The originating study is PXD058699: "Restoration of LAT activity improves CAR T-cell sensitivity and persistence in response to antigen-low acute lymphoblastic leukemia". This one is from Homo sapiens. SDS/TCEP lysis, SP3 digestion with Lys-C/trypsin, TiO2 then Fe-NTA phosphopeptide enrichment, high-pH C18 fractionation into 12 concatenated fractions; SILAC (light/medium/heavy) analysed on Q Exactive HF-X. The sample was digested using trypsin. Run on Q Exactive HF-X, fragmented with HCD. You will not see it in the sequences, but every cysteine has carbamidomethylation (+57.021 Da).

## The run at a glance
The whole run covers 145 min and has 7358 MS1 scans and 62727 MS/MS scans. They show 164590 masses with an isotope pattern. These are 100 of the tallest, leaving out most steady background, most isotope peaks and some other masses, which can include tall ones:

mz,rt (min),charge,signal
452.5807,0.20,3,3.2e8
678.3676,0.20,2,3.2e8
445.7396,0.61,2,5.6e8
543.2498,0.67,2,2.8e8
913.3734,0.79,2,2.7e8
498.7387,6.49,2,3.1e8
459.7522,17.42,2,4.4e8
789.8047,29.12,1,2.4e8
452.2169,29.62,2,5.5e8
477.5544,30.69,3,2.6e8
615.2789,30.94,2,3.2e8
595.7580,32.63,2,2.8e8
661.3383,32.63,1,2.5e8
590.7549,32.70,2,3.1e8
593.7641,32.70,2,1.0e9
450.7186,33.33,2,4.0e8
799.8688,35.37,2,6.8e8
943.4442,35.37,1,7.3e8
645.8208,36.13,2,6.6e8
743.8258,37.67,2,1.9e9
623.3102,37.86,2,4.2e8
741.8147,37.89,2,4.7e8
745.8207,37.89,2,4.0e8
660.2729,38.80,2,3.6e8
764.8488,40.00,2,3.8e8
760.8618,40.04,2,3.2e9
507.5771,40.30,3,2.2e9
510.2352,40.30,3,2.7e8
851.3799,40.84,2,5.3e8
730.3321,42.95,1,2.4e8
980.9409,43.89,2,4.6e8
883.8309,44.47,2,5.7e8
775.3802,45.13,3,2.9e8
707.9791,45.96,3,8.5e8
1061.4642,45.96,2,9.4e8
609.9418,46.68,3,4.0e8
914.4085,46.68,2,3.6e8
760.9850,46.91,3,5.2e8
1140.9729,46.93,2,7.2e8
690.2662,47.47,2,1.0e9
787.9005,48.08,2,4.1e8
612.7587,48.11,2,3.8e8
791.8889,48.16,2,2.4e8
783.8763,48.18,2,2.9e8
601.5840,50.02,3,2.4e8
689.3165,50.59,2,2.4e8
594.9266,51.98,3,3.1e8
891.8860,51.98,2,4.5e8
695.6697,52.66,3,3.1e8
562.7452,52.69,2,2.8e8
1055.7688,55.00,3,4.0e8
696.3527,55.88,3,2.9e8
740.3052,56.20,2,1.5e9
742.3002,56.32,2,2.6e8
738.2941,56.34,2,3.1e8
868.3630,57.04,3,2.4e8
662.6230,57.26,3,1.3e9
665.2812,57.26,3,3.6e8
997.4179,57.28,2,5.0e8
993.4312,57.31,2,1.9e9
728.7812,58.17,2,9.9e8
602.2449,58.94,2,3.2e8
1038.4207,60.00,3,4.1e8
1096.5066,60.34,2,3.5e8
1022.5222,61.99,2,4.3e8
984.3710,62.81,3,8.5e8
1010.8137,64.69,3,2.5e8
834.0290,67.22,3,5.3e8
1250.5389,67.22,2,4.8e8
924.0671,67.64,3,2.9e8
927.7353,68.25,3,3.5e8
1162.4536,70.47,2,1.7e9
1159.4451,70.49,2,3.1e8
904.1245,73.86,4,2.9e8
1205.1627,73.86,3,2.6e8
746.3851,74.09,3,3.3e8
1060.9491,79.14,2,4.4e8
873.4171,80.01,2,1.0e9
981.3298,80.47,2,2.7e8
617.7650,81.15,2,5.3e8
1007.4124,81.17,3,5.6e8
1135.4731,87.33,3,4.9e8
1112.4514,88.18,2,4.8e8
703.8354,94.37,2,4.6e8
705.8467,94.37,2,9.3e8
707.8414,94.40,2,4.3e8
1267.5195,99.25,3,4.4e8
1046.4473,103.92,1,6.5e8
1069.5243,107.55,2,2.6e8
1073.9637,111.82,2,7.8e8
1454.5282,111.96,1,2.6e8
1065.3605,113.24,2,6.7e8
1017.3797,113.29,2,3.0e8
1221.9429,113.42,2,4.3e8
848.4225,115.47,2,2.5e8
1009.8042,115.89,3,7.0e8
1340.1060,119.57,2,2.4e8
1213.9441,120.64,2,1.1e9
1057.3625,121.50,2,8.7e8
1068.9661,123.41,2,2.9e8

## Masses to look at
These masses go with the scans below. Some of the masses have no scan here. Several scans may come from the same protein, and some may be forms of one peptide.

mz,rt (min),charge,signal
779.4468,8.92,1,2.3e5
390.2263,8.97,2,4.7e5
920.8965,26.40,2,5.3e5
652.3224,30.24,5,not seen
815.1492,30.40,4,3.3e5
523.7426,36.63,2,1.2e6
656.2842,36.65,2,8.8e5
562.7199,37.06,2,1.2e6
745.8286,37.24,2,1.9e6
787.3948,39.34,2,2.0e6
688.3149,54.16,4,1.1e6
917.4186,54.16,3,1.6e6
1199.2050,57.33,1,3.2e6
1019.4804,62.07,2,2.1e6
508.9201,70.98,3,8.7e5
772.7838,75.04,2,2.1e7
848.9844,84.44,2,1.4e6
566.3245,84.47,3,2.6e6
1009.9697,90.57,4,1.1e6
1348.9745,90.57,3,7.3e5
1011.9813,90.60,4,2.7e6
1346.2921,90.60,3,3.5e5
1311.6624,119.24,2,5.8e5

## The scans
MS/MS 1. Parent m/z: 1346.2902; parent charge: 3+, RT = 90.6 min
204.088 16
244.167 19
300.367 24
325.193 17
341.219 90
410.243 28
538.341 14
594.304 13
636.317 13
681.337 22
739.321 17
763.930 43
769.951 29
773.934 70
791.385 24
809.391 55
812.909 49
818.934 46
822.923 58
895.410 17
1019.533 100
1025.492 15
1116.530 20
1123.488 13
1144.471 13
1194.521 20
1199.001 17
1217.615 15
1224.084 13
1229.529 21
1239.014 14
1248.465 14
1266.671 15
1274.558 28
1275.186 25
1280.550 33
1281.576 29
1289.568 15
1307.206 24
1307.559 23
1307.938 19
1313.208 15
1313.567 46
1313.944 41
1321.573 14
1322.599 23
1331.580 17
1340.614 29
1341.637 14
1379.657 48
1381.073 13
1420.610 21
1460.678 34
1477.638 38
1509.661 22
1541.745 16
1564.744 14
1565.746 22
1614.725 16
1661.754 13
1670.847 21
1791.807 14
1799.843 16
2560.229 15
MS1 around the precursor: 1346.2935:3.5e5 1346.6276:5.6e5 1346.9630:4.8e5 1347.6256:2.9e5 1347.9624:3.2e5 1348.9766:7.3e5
Peptide matches:
- LSQQHSQPLPTGPGLEGFEEDGAALGPEAGEEGDKS(ph)PPK, 0.90
From: Isoform 2 of Bromodomain-containing protein 1 (BRD1, O95696-2)
What each peak is:
y2 244.167
y3 341.219
y4-H3PO4 410.243
y5-H3PO4 538.341
b5 594.304
y5 636.317
b6 681.337
y14++ 739.321
b7-H2O 791.385
b7 809.391
y18++ 895.410
b9 1019.533
y10-H3PO4 1025.492
y10 1123.488
y11 1194.521
b11 1217.615
b24++ 1224.084
prec-NH3+++ 1340.614
y14-H3PO4 1379.657
y13 1420.610
y30-H3PO4++ 1460.678
y14 1477.638
y30++ 1509.661
b31-H2O++ 1541.745
y32-H3PO4++ 1565.746
y32++ 1614.725
y16 1661.754
b16 1670.847
b36-H3PO4++ 1799.843
b25 2560.229

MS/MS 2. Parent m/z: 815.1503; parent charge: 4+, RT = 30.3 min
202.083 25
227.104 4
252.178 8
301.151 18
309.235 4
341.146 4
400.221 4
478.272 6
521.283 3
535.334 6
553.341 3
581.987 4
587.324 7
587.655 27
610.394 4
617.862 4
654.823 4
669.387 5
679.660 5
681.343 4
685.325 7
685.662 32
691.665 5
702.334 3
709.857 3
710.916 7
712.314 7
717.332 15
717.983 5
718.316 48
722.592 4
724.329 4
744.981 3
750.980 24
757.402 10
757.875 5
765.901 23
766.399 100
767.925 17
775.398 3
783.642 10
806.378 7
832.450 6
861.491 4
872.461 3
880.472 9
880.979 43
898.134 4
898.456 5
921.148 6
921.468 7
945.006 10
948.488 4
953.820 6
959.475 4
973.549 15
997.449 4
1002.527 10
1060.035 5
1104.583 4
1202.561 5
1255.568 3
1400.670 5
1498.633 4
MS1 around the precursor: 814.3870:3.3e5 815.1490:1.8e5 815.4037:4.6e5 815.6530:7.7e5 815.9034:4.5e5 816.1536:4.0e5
Peptide matches:
- SNVVS(ph)PTK(+4)NEDNGAPENSVEK(+4)PHEK(+4)PEAR(+6), 0.85
- SNVVSPT(ph)K(+4)NEDNGAPENSVEK(+4)PHEK(+4)PEAR(+6), 0.05
Positional isomers that this scan does not fully resolve.
From: La-related protein 4 (LARP4, Q71RC2)
What each peak is, assuming the first:
b2 202.083
y2 252.178
b3 301.151
int PEN 341.146
b4 400.221
y4 478.272
y9++ 553.341
y15+++ 587.655
y5 610.394
y10++ 617.862
y12++ 710.916
y13++ 767.925
y14++ 832.450
y15-NH3++ 872.461
y15++ 880.979
y17++ 945.006
y8 973.549
b11 1255.568

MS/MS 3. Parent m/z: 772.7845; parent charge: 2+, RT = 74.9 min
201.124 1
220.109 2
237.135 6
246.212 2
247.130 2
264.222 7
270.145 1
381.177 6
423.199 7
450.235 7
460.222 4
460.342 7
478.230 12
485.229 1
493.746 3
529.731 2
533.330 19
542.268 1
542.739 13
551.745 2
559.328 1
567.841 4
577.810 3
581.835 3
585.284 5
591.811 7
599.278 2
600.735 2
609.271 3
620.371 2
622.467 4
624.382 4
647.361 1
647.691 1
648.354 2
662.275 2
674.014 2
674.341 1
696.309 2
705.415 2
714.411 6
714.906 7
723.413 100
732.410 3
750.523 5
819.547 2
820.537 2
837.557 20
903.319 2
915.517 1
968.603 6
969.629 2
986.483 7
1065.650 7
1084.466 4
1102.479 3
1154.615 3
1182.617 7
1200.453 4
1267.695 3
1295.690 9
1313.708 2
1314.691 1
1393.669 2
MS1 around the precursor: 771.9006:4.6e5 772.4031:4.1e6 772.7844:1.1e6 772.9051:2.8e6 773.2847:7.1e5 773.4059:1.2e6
Peptide matches:
- VHGEPTS(ph)DLS(ph)DID, 0.50
- VHGEPT(ph)SDLS(ph)DID, 0.35
Positional isomers that this scan does not fully resolve.
From: Isoform 2 of Bromodomain-containing protein 1 (BRD1, O95696-2) (or a close relative)
What each peak is, assuming the first:
b2 237.135
y2 247.130
b4 423.199
b11-H3PO4++ 600.735
b8 903.319
b11-H3PO4 1200.453

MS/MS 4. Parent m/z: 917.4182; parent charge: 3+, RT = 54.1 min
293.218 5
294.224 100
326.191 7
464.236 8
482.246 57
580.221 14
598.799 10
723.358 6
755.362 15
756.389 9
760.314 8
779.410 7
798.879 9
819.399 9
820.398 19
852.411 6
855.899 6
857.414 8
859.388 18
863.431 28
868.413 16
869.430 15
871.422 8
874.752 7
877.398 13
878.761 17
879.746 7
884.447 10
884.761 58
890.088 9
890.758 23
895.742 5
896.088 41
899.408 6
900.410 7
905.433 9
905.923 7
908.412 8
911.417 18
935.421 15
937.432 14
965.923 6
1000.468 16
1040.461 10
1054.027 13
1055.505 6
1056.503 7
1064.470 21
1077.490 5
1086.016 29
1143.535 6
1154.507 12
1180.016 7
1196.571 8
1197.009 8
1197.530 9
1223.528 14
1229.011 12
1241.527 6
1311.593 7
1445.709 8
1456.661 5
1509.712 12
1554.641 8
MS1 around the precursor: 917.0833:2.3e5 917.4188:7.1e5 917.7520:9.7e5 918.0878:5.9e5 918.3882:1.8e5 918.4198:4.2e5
Peptide matches:
- YR(+6)SS(ph)PTVYNSPTDK(+4)EDYM(ox)TDLR(+6), 0.85
- YR(+6)S(ph)SPTVYNSPTDK(+4)EDYM(ox)TDLR(+6), 0.15
Positional isomers that this scan does not fully resolve.
From: Transmembrane protein 209 (TMEM209, Q96SK2)
What each peak is, assuming the first:
y2 294.224
b2 326.191
b4-H3PO4 482.246
b4 580.221
y9++ 598.799
y12-CH4SO++ 723.358
y12++ 755.362
b6-H2O 760.314
b7-H3PO4 779.410
y13++ 798.879
y6 820.398
y14++ 855.899
b7-H2O 859.388
y7-CH4SO 871.422
b7 877.398
prec-H3PO4+++ 884.761
prec-CH4SO+++ 896.088
b15-H2O++ 899.408
y15-CH4SO++ 905.433
b15++ 908.412
prec-H2O+++ 911.417
y7 935.421
y15++ 937.432
b16++ 965.923
y8-CH4SO 1000.468
b8 1040.461
b9-H3PO4 1056.503
y8 1064.470
y18-NH3++ 1077.490
y18++ 1086.016
b10-H3PO4 1143.535
b9 1154.507
b20-H3PO4++ 1180.016
y9 1196.571
b10-H2O 1223.528
b20++ 1229.011
b10 1241.527
y10 1311.593
y12-CH4SO 1445.709
b13-H3PO4 1456.661
y12 1509.712
b13 1554.641

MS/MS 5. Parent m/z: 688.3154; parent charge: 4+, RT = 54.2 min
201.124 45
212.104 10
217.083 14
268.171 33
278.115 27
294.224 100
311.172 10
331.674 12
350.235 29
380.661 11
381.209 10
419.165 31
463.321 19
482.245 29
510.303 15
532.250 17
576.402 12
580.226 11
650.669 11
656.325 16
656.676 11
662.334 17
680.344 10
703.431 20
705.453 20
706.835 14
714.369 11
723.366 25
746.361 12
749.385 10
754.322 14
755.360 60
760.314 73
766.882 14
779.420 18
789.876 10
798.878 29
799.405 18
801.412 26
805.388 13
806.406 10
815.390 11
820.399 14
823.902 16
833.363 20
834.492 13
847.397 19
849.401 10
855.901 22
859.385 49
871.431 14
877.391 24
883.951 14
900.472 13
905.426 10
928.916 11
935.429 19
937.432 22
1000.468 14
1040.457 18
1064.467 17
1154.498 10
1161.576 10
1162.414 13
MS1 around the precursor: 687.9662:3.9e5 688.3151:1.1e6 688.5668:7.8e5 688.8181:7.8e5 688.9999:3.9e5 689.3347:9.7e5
The same neutral mass as scan 4, at another charge and at about the same time. Shared peaks include scan 4's y2, y6, y7, y8, y12++, y13++, y14++ and y15++.
Peptide matches:
- YR(+6)SS(ph)PTVYNSPTDK(+4)EDYM(ox)TDLR(+6), 0.75
- YR(+6)S(ph)SPTVYNSPTDK(+4)EDYM(ox)TDLR(+6), 0.20
Positional isomers that this scan does not fully resolve.
From: Transmembrane protein 209 (TMEM209, Q96SK2)
What each peak is, assuming the first:
int TV 201.124
int TD 217.083
int YN 278.115
y2 294.224
b6-H2O++ 380.661
b4-H3PO4 482.245
y4 510.303
b4 580.226
b6-H3PO4 680.344
y11++ 706.835
y12-CH4SO++ 723.366
y12-H2O++ 746.361
y12++ 755.360
b6-H2O 760.314
y13-CH4SO++ 766.882
b7-H3PO4 779.420
y13-H2O++ 789.876
y13++ 798.878
y6 820.399
y14-CH4SO++ 823.902
a7 849.401
y14++ 855.901
b7-H2O 859.385
y7-CH4SO 871.431
b7 877.391
y15-CH4SO++ 905.426
y15-NH3++ 928.916
y7 935.429
y15++ 937.432
y8-CH4SO 1000.468
b8 1040.457
y8 1064.467
b9 1154.498

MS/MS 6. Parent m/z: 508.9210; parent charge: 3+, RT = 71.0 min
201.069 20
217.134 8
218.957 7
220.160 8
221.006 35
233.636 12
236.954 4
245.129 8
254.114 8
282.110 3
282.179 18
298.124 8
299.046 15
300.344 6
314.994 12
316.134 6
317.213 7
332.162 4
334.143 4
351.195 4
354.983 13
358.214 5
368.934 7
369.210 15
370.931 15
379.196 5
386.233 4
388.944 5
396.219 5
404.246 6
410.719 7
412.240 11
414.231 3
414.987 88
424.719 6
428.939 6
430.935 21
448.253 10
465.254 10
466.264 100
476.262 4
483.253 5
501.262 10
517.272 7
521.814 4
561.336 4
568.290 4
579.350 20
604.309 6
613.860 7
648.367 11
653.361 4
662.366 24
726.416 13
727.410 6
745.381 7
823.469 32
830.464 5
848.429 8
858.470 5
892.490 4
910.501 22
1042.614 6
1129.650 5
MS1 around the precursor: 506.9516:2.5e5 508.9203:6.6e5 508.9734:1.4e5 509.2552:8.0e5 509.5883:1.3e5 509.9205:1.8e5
Peptide matches:
- MS(ph)PSK(+4)SPFLPSMK(+4), 0.99
From: AT-rich interactive domain-containing protein 1B (ARID1B, Q8NFD5)
What each peak is:
b2-H3PO4 201.069
int PF-CO 217.134
int SK(+4) 220.160
y4++ 233.636
int PF 245.129
y2 282.179
b3-H3PO4 298.124
b2 299.046
int PSM 316.134
int PSK(+4) 317.213
int SPF 332.162
int PFL 358.214
y3 369.210
int PSK(+4)S 404.246
y7++ 412.240
b8-H3PO4++ 424.719
y4-H2O 448.253
y4 466.264
prec-H3PO4+++ 476.262
b5-H3PO4 517.272
y9++ 521.814
y5-H2O 561.336
y5 579.350
b6-H3PO4 604.309
y11++ 613.860
y12-H3PO4++ 648.367
y6 726.416
y7 823.469
b8-H3PO4 848.429
y8-H2O 892.490
y8 910.501
y9 1042.614
y10 1129.650

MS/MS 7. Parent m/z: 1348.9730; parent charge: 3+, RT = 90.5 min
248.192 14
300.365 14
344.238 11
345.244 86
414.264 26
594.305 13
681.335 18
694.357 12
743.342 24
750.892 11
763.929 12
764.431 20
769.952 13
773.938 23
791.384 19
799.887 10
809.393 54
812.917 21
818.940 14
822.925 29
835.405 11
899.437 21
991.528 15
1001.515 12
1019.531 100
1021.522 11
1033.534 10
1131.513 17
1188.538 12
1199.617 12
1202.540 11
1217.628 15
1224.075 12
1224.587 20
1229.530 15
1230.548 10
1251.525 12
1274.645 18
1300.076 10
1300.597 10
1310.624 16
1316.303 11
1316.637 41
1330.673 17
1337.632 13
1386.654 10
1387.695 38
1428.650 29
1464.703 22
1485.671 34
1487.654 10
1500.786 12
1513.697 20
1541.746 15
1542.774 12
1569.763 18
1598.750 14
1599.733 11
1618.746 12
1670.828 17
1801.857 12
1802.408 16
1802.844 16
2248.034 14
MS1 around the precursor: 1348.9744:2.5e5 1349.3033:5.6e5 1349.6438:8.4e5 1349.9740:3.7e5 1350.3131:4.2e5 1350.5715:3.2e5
Relative to scan 1, the neutral mass is about 8.05 Da heavier. The peaks in common include that scan's b5, b6, b7, b9, b11, b16 and b24++. Shifted by that mass, divided by the ion's charge: scan 1's y10 to 1131.513, y13 to 1428.650, y14 to 1485.671, y14++ to 743.342, y18++ to 899.437.
Peptide matches:
- LSQQHSQPLPTGPGLEGFEEDGAALGPEAGEEGDK(+4)S(ph)PPK(+4), 0.90
From: Isoform 2 of Bromodomain-containing protein 1 (BRD1, O95696-2)
What each peak is:
y2 248.192
y3 345.244
y4-H3PO4 414.264
b5 594.305
b6 681.335
y14-H3PO4++ 694.357
y14++ 743.342
y15-H3PO4++ 750.892
b7-H2O 791.384
y15++ 799.887
b7 809.393
y16++ 835.405
y18++ 899.437
a9 991.528
b9-H2O 1001.515
b9 1019.531
y10-H3PO4 1033.534
y10 1131.513
b23++ 1188.538
b11-H2O 1199.617
y11 1202.540
b11 1217.628
b24++ 1224.075
b24++ 13C 1224.587
b12 1274.645
y25-H2O++ 1300.076
b26-NH3++ 1300.597
prec-H3PO4+++ 1316.303
prec-H3PO4+++ 13C 1316.637
y13-H3PO4 1330.673
y14-H3PO4 1387.695
y13 1428.650
y30-H3PO4++ 1464.703
y14 1485.671
y15-H3PO4 1500.786
y30++ 1513.697
b31-H2O++ 1541.746
y32-H3PO4++ 1569.763
y15 1598.750
y32++ 1618.746
b16 1670.828
b36-H3PO4++ 1801.857
b21 2248.034

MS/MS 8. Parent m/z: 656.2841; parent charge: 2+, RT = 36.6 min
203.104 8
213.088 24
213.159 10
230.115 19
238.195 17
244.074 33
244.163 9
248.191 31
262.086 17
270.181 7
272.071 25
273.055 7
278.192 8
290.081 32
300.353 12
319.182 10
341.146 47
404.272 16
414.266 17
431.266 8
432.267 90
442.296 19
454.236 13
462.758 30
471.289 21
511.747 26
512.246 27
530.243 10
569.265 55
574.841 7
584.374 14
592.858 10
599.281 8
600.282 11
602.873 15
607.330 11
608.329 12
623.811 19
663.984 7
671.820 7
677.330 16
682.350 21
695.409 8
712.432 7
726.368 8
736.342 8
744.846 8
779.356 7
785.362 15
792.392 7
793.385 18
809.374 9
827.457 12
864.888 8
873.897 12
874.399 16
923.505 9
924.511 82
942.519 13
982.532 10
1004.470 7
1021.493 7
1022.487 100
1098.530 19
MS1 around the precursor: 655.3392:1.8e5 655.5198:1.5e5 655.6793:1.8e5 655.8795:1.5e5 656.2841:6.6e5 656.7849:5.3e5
Peptide matches:
- ECPDQLGPS(ph)PK(+4), 0.99
From: Nuclear receptor coactivator 2 (NCOA2, Q15596)
What each peak is:
int PD 213.088
y2 248.191
a2 262.086
b2-H2O 272.071
b2 290.081
int PDQ 341.146
y4-H3PO4 414.266
y9-H3PO4++ 462.758
y5-H3PO4 471.289
y9++ 511.747
y4 512.246
y5 569.265
y6-H3PO4 584.374
y6 682.350
y7-H3PO4 712.432
y7-H2O 792.392
y7-NH3 793.385
y8-H3PO4 827.457
y9-H3PO4 924.511
y9-H2O 1004.470
y9 1022.487

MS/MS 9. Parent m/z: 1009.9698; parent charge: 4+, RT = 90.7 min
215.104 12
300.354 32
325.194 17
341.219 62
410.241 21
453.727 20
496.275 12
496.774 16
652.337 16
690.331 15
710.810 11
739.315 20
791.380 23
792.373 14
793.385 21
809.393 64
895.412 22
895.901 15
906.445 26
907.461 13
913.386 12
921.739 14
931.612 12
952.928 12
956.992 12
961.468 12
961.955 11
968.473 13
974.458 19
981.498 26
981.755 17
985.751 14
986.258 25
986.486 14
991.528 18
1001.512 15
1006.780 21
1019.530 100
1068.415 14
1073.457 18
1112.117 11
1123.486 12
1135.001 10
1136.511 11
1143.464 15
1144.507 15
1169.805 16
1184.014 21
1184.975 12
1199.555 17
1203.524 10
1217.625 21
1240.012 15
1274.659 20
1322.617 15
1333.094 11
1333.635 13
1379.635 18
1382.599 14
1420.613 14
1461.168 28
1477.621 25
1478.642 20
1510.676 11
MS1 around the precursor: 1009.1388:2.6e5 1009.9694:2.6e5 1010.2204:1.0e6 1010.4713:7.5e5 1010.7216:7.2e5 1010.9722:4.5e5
The same neutral mass as scan 1, at another charge and at about the same time. The peaks in common include scan 1's b9, b11, y3, y10, y13, y14, y14++ and y18++.
Peptide matches:
- LSQQHSQPLPTGPGLEGFEEDGAALGPEAGEEGDKS(ph)PPK, 0.90
From: Isoform 2 of Bromodomain-containing protein 1 (BRD1, O95696-2)
What each peak is:
y3 341.219
y4-H3PO4 410.241
b8++ 453.727
y14-H3PO4++ 690.331
y13++ 710.810
y14++ 739.315
b7-H2O 791.380
b7-NH3 792.373
b7 809.393
y18++ 895.412
b8 906.445
y27+++ 921.739
y19++ 952.928
y9-H3PO4 968.473
b9-H2O 1001.512
y30+++ 1006.780
b9 1019.530
y21-NH3++ 1073.457
y10 1123.486
y23-H3PO4++ 1135.001
b22-NH3++ 1144.507
y23++ 1184.014
y24-H3PO4++ 1199.555
b11 1217.625
y24-NH3++ 1240.012
b12 1274.659
y13-H3PO4 1322.617
y27-H3PO4++ 1333.094
y14-H3PO4 1379.635
y13 1420.613
y29++ 1461.168
y14 1477.621

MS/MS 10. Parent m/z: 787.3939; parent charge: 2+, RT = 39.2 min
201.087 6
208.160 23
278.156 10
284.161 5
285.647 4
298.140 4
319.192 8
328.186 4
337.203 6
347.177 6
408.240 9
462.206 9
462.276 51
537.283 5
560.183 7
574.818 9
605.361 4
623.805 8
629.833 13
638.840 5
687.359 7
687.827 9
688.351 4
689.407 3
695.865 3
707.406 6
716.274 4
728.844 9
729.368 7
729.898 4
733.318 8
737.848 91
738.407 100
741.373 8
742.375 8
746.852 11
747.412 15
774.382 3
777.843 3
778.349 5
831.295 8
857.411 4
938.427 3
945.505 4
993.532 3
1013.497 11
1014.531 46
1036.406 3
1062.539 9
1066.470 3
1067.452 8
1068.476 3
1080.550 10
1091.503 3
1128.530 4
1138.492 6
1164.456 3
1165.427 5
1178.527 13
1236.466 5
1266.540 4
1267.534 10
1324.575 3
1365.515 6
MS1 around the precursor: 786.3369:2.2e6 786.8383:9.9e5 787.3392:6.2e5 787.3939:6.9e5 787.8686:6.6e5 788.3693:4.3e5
Peptide matches: unknown

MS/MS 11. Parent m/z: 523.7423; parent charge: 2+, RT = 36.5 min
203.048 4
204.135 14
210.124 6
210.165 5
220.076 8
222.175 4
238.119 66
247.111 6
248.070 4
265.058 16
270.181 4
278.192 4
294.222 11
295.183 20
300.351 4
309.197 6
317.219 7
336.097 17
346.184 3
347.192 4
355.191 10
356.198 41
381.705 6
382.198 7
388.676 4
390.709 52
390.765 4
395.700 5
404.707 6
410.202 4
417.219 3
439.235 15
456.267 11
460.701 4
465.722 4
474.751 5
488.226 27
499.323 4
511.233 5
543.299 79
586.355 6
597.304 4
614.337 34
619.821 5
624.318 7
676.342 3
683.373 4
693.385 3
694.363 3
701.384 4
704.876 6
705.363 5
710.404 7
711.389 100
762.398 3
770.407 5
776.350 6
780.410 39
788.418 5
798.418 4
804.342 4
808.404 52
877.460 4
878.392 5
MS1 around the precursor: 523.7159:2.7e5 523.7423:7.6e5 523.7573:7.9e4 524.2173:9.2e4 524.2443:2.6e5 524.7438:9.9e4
Peptide matches:
- APS(ph)PASFQR(+6), 0.99
From: AT-rich interactive domain-containing protein 1B (ARID1B, Q8NFD5)
What each peak is:
b3-H3PO4 238.119
int PS(ph) 265.058
y2 309.197
b3 336.097
y6-H2O++ 347.192
y6++ 356.198
y7-H3PO4++ 390.709
y3 456.267
prec-H3PO4++ 474.751
y8++ 488.226
y4 543.299
y5 614.337
y6-H2O 693.385
y6-NH3 694.363
y6 711.389
y7-H3PO4 780.410
y8-H3PO4 877.460
y7 878.392

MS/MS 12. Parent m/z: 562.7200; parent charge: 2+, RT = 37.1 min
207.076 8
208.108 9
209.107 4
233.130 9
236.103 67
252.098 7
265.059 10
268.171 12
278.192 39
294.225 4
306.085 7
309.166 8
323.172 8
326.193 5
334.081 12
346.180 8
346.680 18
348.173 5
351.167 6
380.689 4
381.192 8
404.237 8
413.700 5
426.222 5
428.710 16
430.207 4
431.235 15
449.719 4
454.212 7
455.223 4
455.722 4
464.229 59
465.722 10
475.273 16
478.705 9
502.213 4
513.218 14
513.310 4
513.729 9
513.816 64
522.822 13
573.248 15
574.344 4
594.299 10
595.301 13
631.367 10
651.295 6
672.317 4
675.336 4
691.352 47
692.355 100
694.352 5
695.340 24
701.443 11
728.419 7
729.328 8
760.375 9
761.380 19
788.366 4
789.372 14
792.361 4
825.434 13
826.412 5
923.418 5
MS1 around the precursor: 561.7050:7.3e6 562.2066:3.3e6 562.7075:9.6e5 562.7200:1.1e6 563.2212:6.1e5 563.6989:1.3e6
Peptide matches:
- MS(ph)PGVAGS(ph)PR(+6), 0.99
From: Nuclear receptor coactivator 2 (NCOA2, Q15596)
What each peak is:
y2 278.192
y4-H3PO4 404.237
y8++ 413.700
b5-H3PO4 454.212
y5-H3PO4 475.273
y4 502.213
prec-H3PO4++ 513.729
y5 573.248
y6-H3PO4 574.344
y7-H3PO4 631.367
y6 672.317
y8-H3PO4 728.419

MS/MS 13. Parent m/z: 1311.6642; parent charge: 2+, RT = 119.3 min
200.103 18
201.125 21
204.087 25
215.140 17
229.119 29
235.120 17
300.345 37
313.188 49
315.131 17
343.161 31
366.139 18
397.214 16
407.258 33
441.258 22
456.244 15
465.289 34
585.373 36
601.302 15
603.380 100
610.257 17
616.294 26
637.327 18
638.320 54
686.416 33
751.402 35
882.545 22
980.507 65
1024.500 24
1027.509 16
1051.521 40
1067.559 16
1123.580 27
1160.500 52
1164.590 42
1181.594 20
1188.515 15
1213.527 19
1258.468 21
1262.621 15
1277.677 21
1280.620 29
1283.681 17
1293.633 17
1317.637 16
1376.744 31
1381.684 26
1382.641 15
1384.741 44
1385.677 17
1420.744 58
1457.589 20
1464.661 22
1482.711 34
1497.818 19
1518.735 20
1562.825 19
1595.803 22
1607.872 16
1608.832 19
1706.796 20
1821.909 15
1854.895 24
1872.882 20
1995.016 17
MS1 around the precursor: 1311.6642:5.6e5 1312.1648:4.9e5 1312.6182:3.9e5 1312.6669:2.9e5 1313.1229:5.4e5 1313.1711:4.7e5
Peptide matches:
- QAIINDLMQLTAENSPVT(ph)PVGAQK(+4), 0.99
From: Nuclear receptor coactivator 2 (NCOA2, Q15596)
What each peak is:
b2 200.103
int DL-CO 201.125
int LT 215.140
int DL 229.119
b3 313.188
int AEN 315.131
int IND 343.161
y4 407.258
int IIND 456.244
y6 603.380
b6-H2O 637.327
b6-NH3 638.320
y7-H3PO4 686.416
b7-NH3 751.402
y9-H3PO4 882.545
y9 980.507
b9 1027.509
y10 1067.559
b10-NH3 1123.580
y11 1181.594
y13-H3PO4 1283.681
y13 1381.684
y14-H3PO4 1384.741
y14 1482.711
y15-H3PO4 1497.818
y15 1595.803
y16-NH3 1706.796
b17-NH3 1821.909
y17 1854.895

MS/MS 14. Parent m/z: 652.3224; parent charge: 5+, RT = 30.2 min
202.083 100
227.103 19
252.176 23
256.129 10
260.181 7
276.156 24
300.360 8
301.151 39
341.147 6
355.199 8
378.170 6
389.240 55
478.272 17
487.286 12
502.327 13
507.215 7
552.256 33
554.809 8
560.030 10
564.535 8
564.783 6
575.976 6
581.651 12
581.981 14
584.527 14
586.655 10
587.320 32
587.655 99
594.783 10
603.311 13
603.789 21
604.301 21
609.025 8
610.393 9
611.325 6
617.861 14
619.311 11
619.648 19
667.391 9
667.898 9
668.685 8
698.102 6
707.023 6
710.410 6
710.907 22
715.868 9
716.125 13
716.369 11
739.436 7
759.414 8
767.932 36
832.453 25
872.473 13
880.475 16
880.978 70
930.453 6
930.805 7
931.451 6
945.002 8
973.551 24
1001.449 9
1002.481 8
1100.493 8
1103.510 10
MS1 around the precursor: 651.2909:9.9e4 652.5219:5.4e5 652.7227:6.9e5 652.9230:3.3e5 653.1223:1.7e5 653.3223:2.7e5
The same neutral mass as scan 2, in a different charge state and at about the same time. Shared peaks include scan 2's y8, y10++, y12++, y13++, y14++, y15++, y15+++ and y17++.
Peptide matches:
- SNVVS(ph)PTK(+4)NEDNGAPENSVEK(+4)PHEK(+4)PEAR(+6), 0.90
- SNVVSPT(ph)K(+4)NEDNGAPENSVEK(+4)PHEK(+4)PEAR(+6), 0.10
Positional isomers that this scan does not fully resolve.
From: La-related protein 4 (LARP4, Q71RC2)
What each peak is, assuming the first:
b2 202.083
int PE 227.103
y2 252.176
b3 301.151
int PEN 341.147
y4 478.272
y15+++ 587.655
y5 610.393
y10++ 617.861
y11++ 667.391
y11++ 13C 667.898
y12++ 710.907
y6 739.436
y13-NH3++ 759.414
y13++ 767.932
y14++ 832.453
y15-NH3++ 872.473
y15++ 880.978
y17++ 945.002
y8 973.551

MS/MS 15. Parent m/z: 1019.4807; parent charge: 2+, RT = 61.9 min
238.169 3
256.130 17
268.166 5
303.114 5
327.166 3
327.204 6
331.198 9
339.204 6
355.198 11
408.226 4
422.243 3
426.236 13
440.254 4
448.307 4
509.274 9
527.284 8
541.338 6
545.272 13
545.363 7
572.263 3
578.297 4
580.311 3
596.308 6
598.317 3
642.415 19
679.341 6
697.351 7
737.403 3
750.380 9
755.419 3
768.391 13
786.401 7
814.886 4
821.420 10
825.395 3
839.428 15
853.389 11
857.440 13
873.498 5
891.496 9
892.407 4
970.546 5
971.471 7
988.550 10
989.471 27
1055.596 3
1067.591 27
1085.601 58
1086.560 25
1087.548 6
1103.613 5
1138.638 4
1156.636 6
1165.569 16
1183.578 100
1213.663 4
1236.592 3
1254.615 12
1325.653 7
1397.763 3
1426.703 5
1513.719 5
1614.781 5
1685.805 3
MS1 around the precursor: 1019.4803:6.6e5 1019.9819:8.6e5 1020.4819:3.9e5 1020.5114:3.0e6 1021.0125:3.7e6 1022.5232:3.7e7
Peptide matches:
- MGNLQNS(ph)PVNM(ox)NPPPLSK(+4), 0.75
- other, 0.25
From: Nuclear receptor coactivator 2 (NCOA2, Q15596), if the peptide is right
What each peak is:
y2 238.169
b3 303.114
y4 448.307
y9++ 509.274
y5 545.363
y6 642.415
y11 1213.663

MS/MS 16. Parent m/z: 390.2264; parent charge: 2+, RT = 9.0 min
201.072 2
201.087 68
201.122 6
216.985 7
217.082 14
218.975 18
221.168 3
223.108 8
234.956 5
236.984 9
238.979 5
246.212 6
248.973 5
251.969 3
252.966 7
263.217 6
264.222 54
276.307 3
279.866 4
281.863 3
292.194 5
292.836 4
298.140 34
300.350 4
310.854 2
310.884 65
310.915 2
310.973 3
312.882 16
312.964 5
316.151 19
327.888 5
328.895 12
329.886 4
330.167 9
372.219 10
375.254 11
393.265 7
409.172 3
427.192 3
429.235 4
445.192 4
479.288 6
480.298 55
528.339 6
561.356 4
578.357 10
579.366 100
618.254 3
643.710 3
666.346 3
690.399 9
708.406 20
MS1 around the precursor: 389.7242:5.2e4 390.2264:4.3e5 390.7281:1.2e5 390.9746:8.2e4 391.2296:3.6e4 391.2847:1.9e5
Peptide matches:
- AEVSELK(+4), 0.99
From: Coiled-coil domain-containing protein 57 (CCDC57, Q2TAC2) (or a close relative)
What each peak is:
b2 201.087
int SE 217.082
y2-H2O 246.212
y2 264.222
int EVS-H2O 298.140
int EVS 316.151
int SEL 330.167
y3-H2O 375.254
y3 393.265
int VSEL 429.235
int EVSE 445.192
y4 480.298
y5-H2O 561.356
y5 579.366
y6-H2O 690.399
y6 708.406

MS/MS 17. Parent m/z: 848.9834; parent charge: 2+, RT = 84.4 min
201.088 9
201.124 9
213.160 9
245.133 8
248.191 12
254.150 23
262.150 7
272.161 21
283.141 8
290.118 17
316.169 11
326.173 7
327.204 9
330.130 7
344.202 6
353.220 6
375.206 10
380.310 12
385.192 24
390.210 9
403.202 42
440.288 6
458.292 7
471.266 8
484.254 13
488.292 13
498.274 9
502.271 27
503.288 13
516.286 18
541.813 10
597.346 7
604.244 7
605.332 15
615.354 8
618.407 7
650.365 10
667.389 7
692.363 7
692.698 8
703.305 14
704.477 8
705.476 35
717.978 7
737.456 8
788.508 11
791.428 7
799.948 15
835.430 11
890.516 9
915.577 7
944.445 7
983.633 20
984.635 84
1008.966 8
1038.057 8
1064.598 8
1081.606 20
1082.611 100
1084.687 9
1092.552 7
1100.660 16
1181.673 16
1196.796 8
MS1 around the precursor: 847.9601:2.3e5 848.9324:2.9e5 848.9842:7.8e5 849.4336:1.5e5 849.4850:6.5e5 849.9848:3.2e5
Peptide matches:
- LSAMLVPVT(ph)PEVK(+4)PK(+4), 0.99
From: High mobility group nucleosome-binding domain-containing protein 5 (HMGN5, P82970)
What each peak is:
b2 201.124
int LV 213.160
int ML 245.133
y2 248.191
b3-H2O 254.150
b3 272.161
int SAM 290.118
int AML 316.169
int PEV 326.173
int MLV 344.202
a4 375.206
y3 380.310
b4-H2O 385.192
b4 403.202
int PEVK(+4) 458.292
a5 488.292
b5-H2O 498.274
b5 516.286
y9++ 541.813
b6-H2O 597.346
b6 615.354
int PVT(ph)PEV 703.305
y6 705.476
y7-H3PO4 788.508
y9-H3PO4 984.635
y9-H2O 1064.598
y9 1082.611
y10 1181.673
y11-H3PO4 1196.796

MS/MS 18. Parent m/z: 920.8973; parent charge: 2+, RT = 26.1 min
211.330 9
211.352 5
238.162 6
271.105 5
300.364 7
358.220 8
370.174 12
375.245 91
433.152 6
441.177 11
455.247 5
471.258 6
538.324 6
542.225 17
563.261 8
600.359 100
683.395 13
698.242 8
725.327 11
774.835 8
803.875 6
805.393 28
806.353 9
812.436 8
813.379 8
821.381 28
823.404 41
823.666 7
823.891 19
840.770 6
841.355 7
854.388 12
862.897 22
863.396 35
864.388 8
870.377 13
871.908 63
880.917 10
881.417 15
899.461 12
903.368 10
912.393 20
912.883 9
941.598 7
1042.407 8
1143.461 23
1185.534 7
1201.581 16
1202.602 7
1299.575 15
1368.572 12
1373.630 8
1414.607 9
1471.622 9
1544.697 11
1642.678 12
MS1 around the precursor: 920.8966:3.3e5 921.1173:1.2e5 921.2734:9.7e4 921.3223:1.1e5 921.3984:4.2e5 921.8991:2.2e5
Peptide matches:
- TPGNGDGGSTSET(ph)PQPPR(+6), 0.90
- TPGNGDGGSTS(ph)ETPQPPR(+6), 0.05
Positional isomers that this scan does not fully resolve.
From: Mortality factor 4-like protein 1 (MORF4L1, Q9UBU8)
What each peak is, assuming the first:
y3-NH3 358.220
b4 370.174
y3 375.245
int PGNGD 441.177
b6 542.225
y5 600.359
y6-H3PO4 683.395
y7-H3PO4 812.436
y17-H3PO4++ 821.381
y17++ 870.377
prec-H3PO4++ 871.908
prec-NH3++ 912.393
b12-H2O 1042.407
b13-H3PO4 1143.461
y10 1185.534
y12 1299.575
b15-H3PO4 1368.572
y14-H3PO4 1373.630
y13 1414.607
y14 1471.622
y16-H3PO4 1544.697
y16 1642.678

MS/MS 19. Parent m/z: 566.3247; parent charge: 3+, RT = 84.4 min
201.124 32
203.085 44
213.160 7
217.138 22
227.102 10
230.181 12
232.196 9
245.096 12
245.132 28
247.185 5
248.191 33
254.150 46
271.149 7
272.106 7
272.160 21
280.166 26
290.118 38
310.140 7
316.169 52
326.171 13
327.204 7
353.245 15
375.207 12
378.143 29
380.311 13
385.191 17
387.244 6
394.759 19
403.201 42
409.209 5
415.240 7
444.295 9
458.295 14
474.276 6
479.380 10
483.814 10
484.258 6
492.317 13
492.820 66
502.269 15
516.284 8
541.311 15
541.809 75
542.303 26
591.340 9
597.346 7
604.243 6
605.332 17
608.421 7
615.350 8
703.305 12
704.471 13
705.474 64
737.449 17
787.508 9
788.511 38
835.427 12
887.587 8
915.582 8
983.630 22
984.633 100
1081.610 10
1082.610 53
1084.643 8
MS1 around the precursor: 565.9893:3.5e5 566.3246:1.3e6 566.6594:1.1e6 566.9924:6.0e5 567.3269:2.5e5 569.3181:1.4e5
The same neutral mass as scan 17, at another charge and at about the same time. Recurring here: scan 17's b4, b5, b6, y2, y3, y6, y9 and y9++.
Peptide matches:
- LSAMLVPVT(ph)PEVK(+4)PK(+4), 0.99
From: High mobility group nucleosome-binding domain-containing protein 5 (HMGN5, P82970)
What each peak is:
b2 201.124
int AM 203.085
int LV 213.160
int ML-CO 217.138
int PE 227.102
y2-H2O 230.181
int VK(+4) 232.196
int ML 245.132
y2 248.191
b3-H2O 254.150
int SAM-H2O 272.106
b3 272.160
int SAM 290.118
int AML 316.169
int PEV 326.171
y6++ 353.245
a4 375.207
int PVT(ph) 378.143
y3 380.311
b4-H2O 385.191
y7-H3PO4++ 394.759
b4 403.201
int AMLV 415.240
y8-H3PO4++ 444.295
int PEVK(+4) 458.295
y4 479.380
y9-H3PO4++ 492.820
b5 516.284
y9++ 541.809
y10++ 591.340
b6-H2O 597.346
int PVT(ph)PE 604.243
y5 608.421
b6 615.350
int PVT(ph)PEV 703.305
y6 705.474
y7-H3PO4 788.511
y8-H3PO4 887.587
y9-H3PO4 984.633
y9 1082.610

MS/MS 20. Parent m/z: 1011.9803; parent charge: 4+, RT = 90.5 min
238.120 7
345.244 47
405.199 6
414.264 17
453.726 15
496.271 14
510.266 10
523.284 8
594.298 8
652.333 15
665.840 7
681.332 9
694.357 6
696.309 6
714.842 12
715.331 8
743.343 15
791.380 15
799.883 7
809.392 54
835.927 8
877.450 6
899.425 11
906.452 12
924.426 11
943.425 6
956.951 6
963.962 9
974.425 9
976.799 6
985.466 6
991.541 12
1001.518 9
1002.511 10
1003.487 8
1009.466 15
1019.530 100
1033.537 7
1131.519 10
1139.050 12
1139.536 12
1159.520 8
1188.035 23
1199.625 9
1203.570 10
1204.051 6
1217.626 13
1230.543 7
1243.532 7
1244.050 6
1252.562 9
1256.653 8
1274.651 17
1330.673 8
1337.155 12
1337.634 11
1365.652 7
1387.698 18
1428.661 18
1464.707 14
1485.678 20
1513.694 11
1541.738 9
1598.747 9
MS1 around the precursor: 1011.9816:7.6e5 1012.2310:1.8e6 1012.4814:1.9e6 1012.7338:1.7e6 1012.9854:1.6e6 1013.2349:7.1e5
The same neutral mass as scan 7, at another charge and at about the same time. Shared peaks include that scan's y10, y13, y14, y14++, y15, y15++, y18++ and y30++.
Peptide matches:
- LSQQHSQPLPTGPGLEGFEEDGAALGPEAGEEGDK(+4)S(ph)PPK(+4), 0.99
From: Isoform 2 of Bromodomain-containing protein 1 (BRD1, O95696-2)
What each peak is:
y3 345.244
b7++ 405.199
y4-H3PO4 414.264
b8++ 453.726
b9++ 510.266
b5 594.298
y13-H3PO4++ 665.840
b6 681.332
y14-H3PO4++ 694.357
y13++ 714.842
y14++ 743.343
b7-H2O 791.380
y15++ 799.883
b7 809.392
b16++ 835.927
y18++ 899.425
b8 906.452
y27+++ 924.426
y28+++ 943.425
y19++ 956.951
b9-H2O 1001.518
b19++ 1002.511
y30+++ 1009.466
b9 1019.530
y10-H3PO4 1033.537
y10 1131.519
y23-H3PO4++ 1139.050
y22++ 1159.520
y23++ 1188.035
b11-H2O 1199.625
y24-H3PO4++ 1203.570
b11 1217.626
y24-H2O++ 1243.532
y24-NH3++ 1244.050
y24++ 1252.562
b12-H2O 1256.653
b12 1274.651
y13-H3PO4 1330.673
y27-H3PO4++ 1337.155
y28-H3PO4++ 1365.652
y14-H3PO4 1387.698
y13 1428.661
y30-H3PO4++ 1464.707
y14 1485.678
y30++ 1513.694
b31-H2O++ 1541.738
y15 1598.747

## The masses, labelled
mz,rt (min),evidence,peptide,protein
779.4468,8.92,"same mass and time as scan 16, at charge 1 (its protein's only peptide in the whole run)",AEVSELK(+4),CCDC57 (or a close relative) (rests on one peptide)
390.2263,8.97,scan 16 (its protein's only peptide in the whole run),AEVSELK(+4),CCDC57 (or a close relative) (rests on one peptide)
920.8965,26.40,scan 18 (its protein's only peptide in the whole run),TPGNGDGGSTSET(ph)PQPPR(+6) (site uncertain),MORF4L1 (rests on one peptide)
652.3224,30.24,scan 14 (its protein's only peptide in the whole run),SNVVS(ph)PTK(+4)NEDNGAPENSVEK(+4)PHEK(+4)PEAR(+6) (site uncertain),LARP4 (rests on one peptide)
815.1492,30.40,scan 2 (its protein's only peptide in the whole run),SNVVS(ph)PTK(+4)NEDNGAPENSVEK(+4)PHEK(+4)PEAR(+6) (site uncertain),LARP4 (rests on one peptide)
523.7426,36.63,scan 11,APS(ph)PASFQR(+6),ARID1B
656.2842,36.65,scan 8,ECPDQLGPS(ph)PK(+4),NCOA2
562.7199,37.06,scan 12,MS(ph)PGVAGS(ph)PR(+6),NCOA2
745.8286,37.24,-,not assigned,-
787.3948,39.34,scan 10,not assigned,-
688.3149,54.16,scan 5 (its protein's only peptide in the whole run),YR(+6)SS(ph)PTVYNSPTDK(+4)EDYM(ox)TDLR(+6) (site uncertain),TMEM209 (rests on one peptide)
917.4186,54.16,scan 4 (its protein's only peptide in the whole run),YR(+6)SS(ph)PTVYNSPTDK(+4)EDYM(ox)TDLR(+6) (site uncertain),TMEM209 (rests on one peptide)
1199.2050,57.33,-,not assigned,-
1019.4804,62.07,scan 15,MGNLQNS(ph)PVNM(ox)NPPPLSK(+4) (uncertain),"NCOA2, if the peptide is right"
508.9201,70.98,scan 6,MS(ph)PSK(+4)SPFLPSMK(+4),ARID1B
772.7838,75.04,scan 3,VHGEPTS(ph)DLS(ph)DID (site uncertain),BRD1 (or a close relative)
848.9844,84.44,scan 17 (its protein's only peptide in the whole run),LSAMLVPVT(ph)PEVK(+4)PK(+4),HMGN5 (rests on one peptide)
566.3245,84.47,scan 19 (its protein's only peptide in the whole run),LSAMLVPVT(ph)PEVK(+4)PK(+4),HMGN5 (rests on one peptide)
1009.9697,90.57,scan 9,LSQQHSQPLPTGPGLEGFEEDGAALGPEAGEEGDKS(ph)PPK,BRD1
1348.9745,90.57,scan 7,LSQQHSQPLPTGPGLEGFEEDGAALGPEAGEEGDK(+4)S(ph)PPK(+4),BRD1
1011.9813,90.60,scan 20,LSQQHSQPLPTGPGLEGFEEDGAALGPEAGEEGDK(+4)S(ph)PPK(+4),BRD1
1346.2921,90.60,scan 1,LSQQHSQPLPTGPGLEGFEEDGAALGPEAGEEGDKS(ph)PPK,BRD1
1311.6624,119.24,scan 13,QAIINDLMQLTAENSPVT(ph)PVGAQK(+4),NCOA2

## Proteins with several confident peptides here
- Scans 1, 3, 7, 9 and 20: 2 peptides of Isoform 2 of Bromodomain-containing protein 1 (BRD1, O95696-2). These scans cover residues 755-793 and 1177-1189 of its 1189 residues. 1 of the peptides could also come from a close relative.
- Scans 6 and 11: 2 peptides of AT-rich interactive domain-containing protein 1B (ARID1B, Q8NFD5). These scans cover residues 1623-1631 and 1637-1649 of its 2319 residues.
- Scans 8, 12 and 13: 3 peptides of Nuclear receptor coactivator 2 (NCOA2, Q15596). These scans cover residues 21-31, 492-501 and 837-860 of its 1464 residues. Scan 15 may belong here too.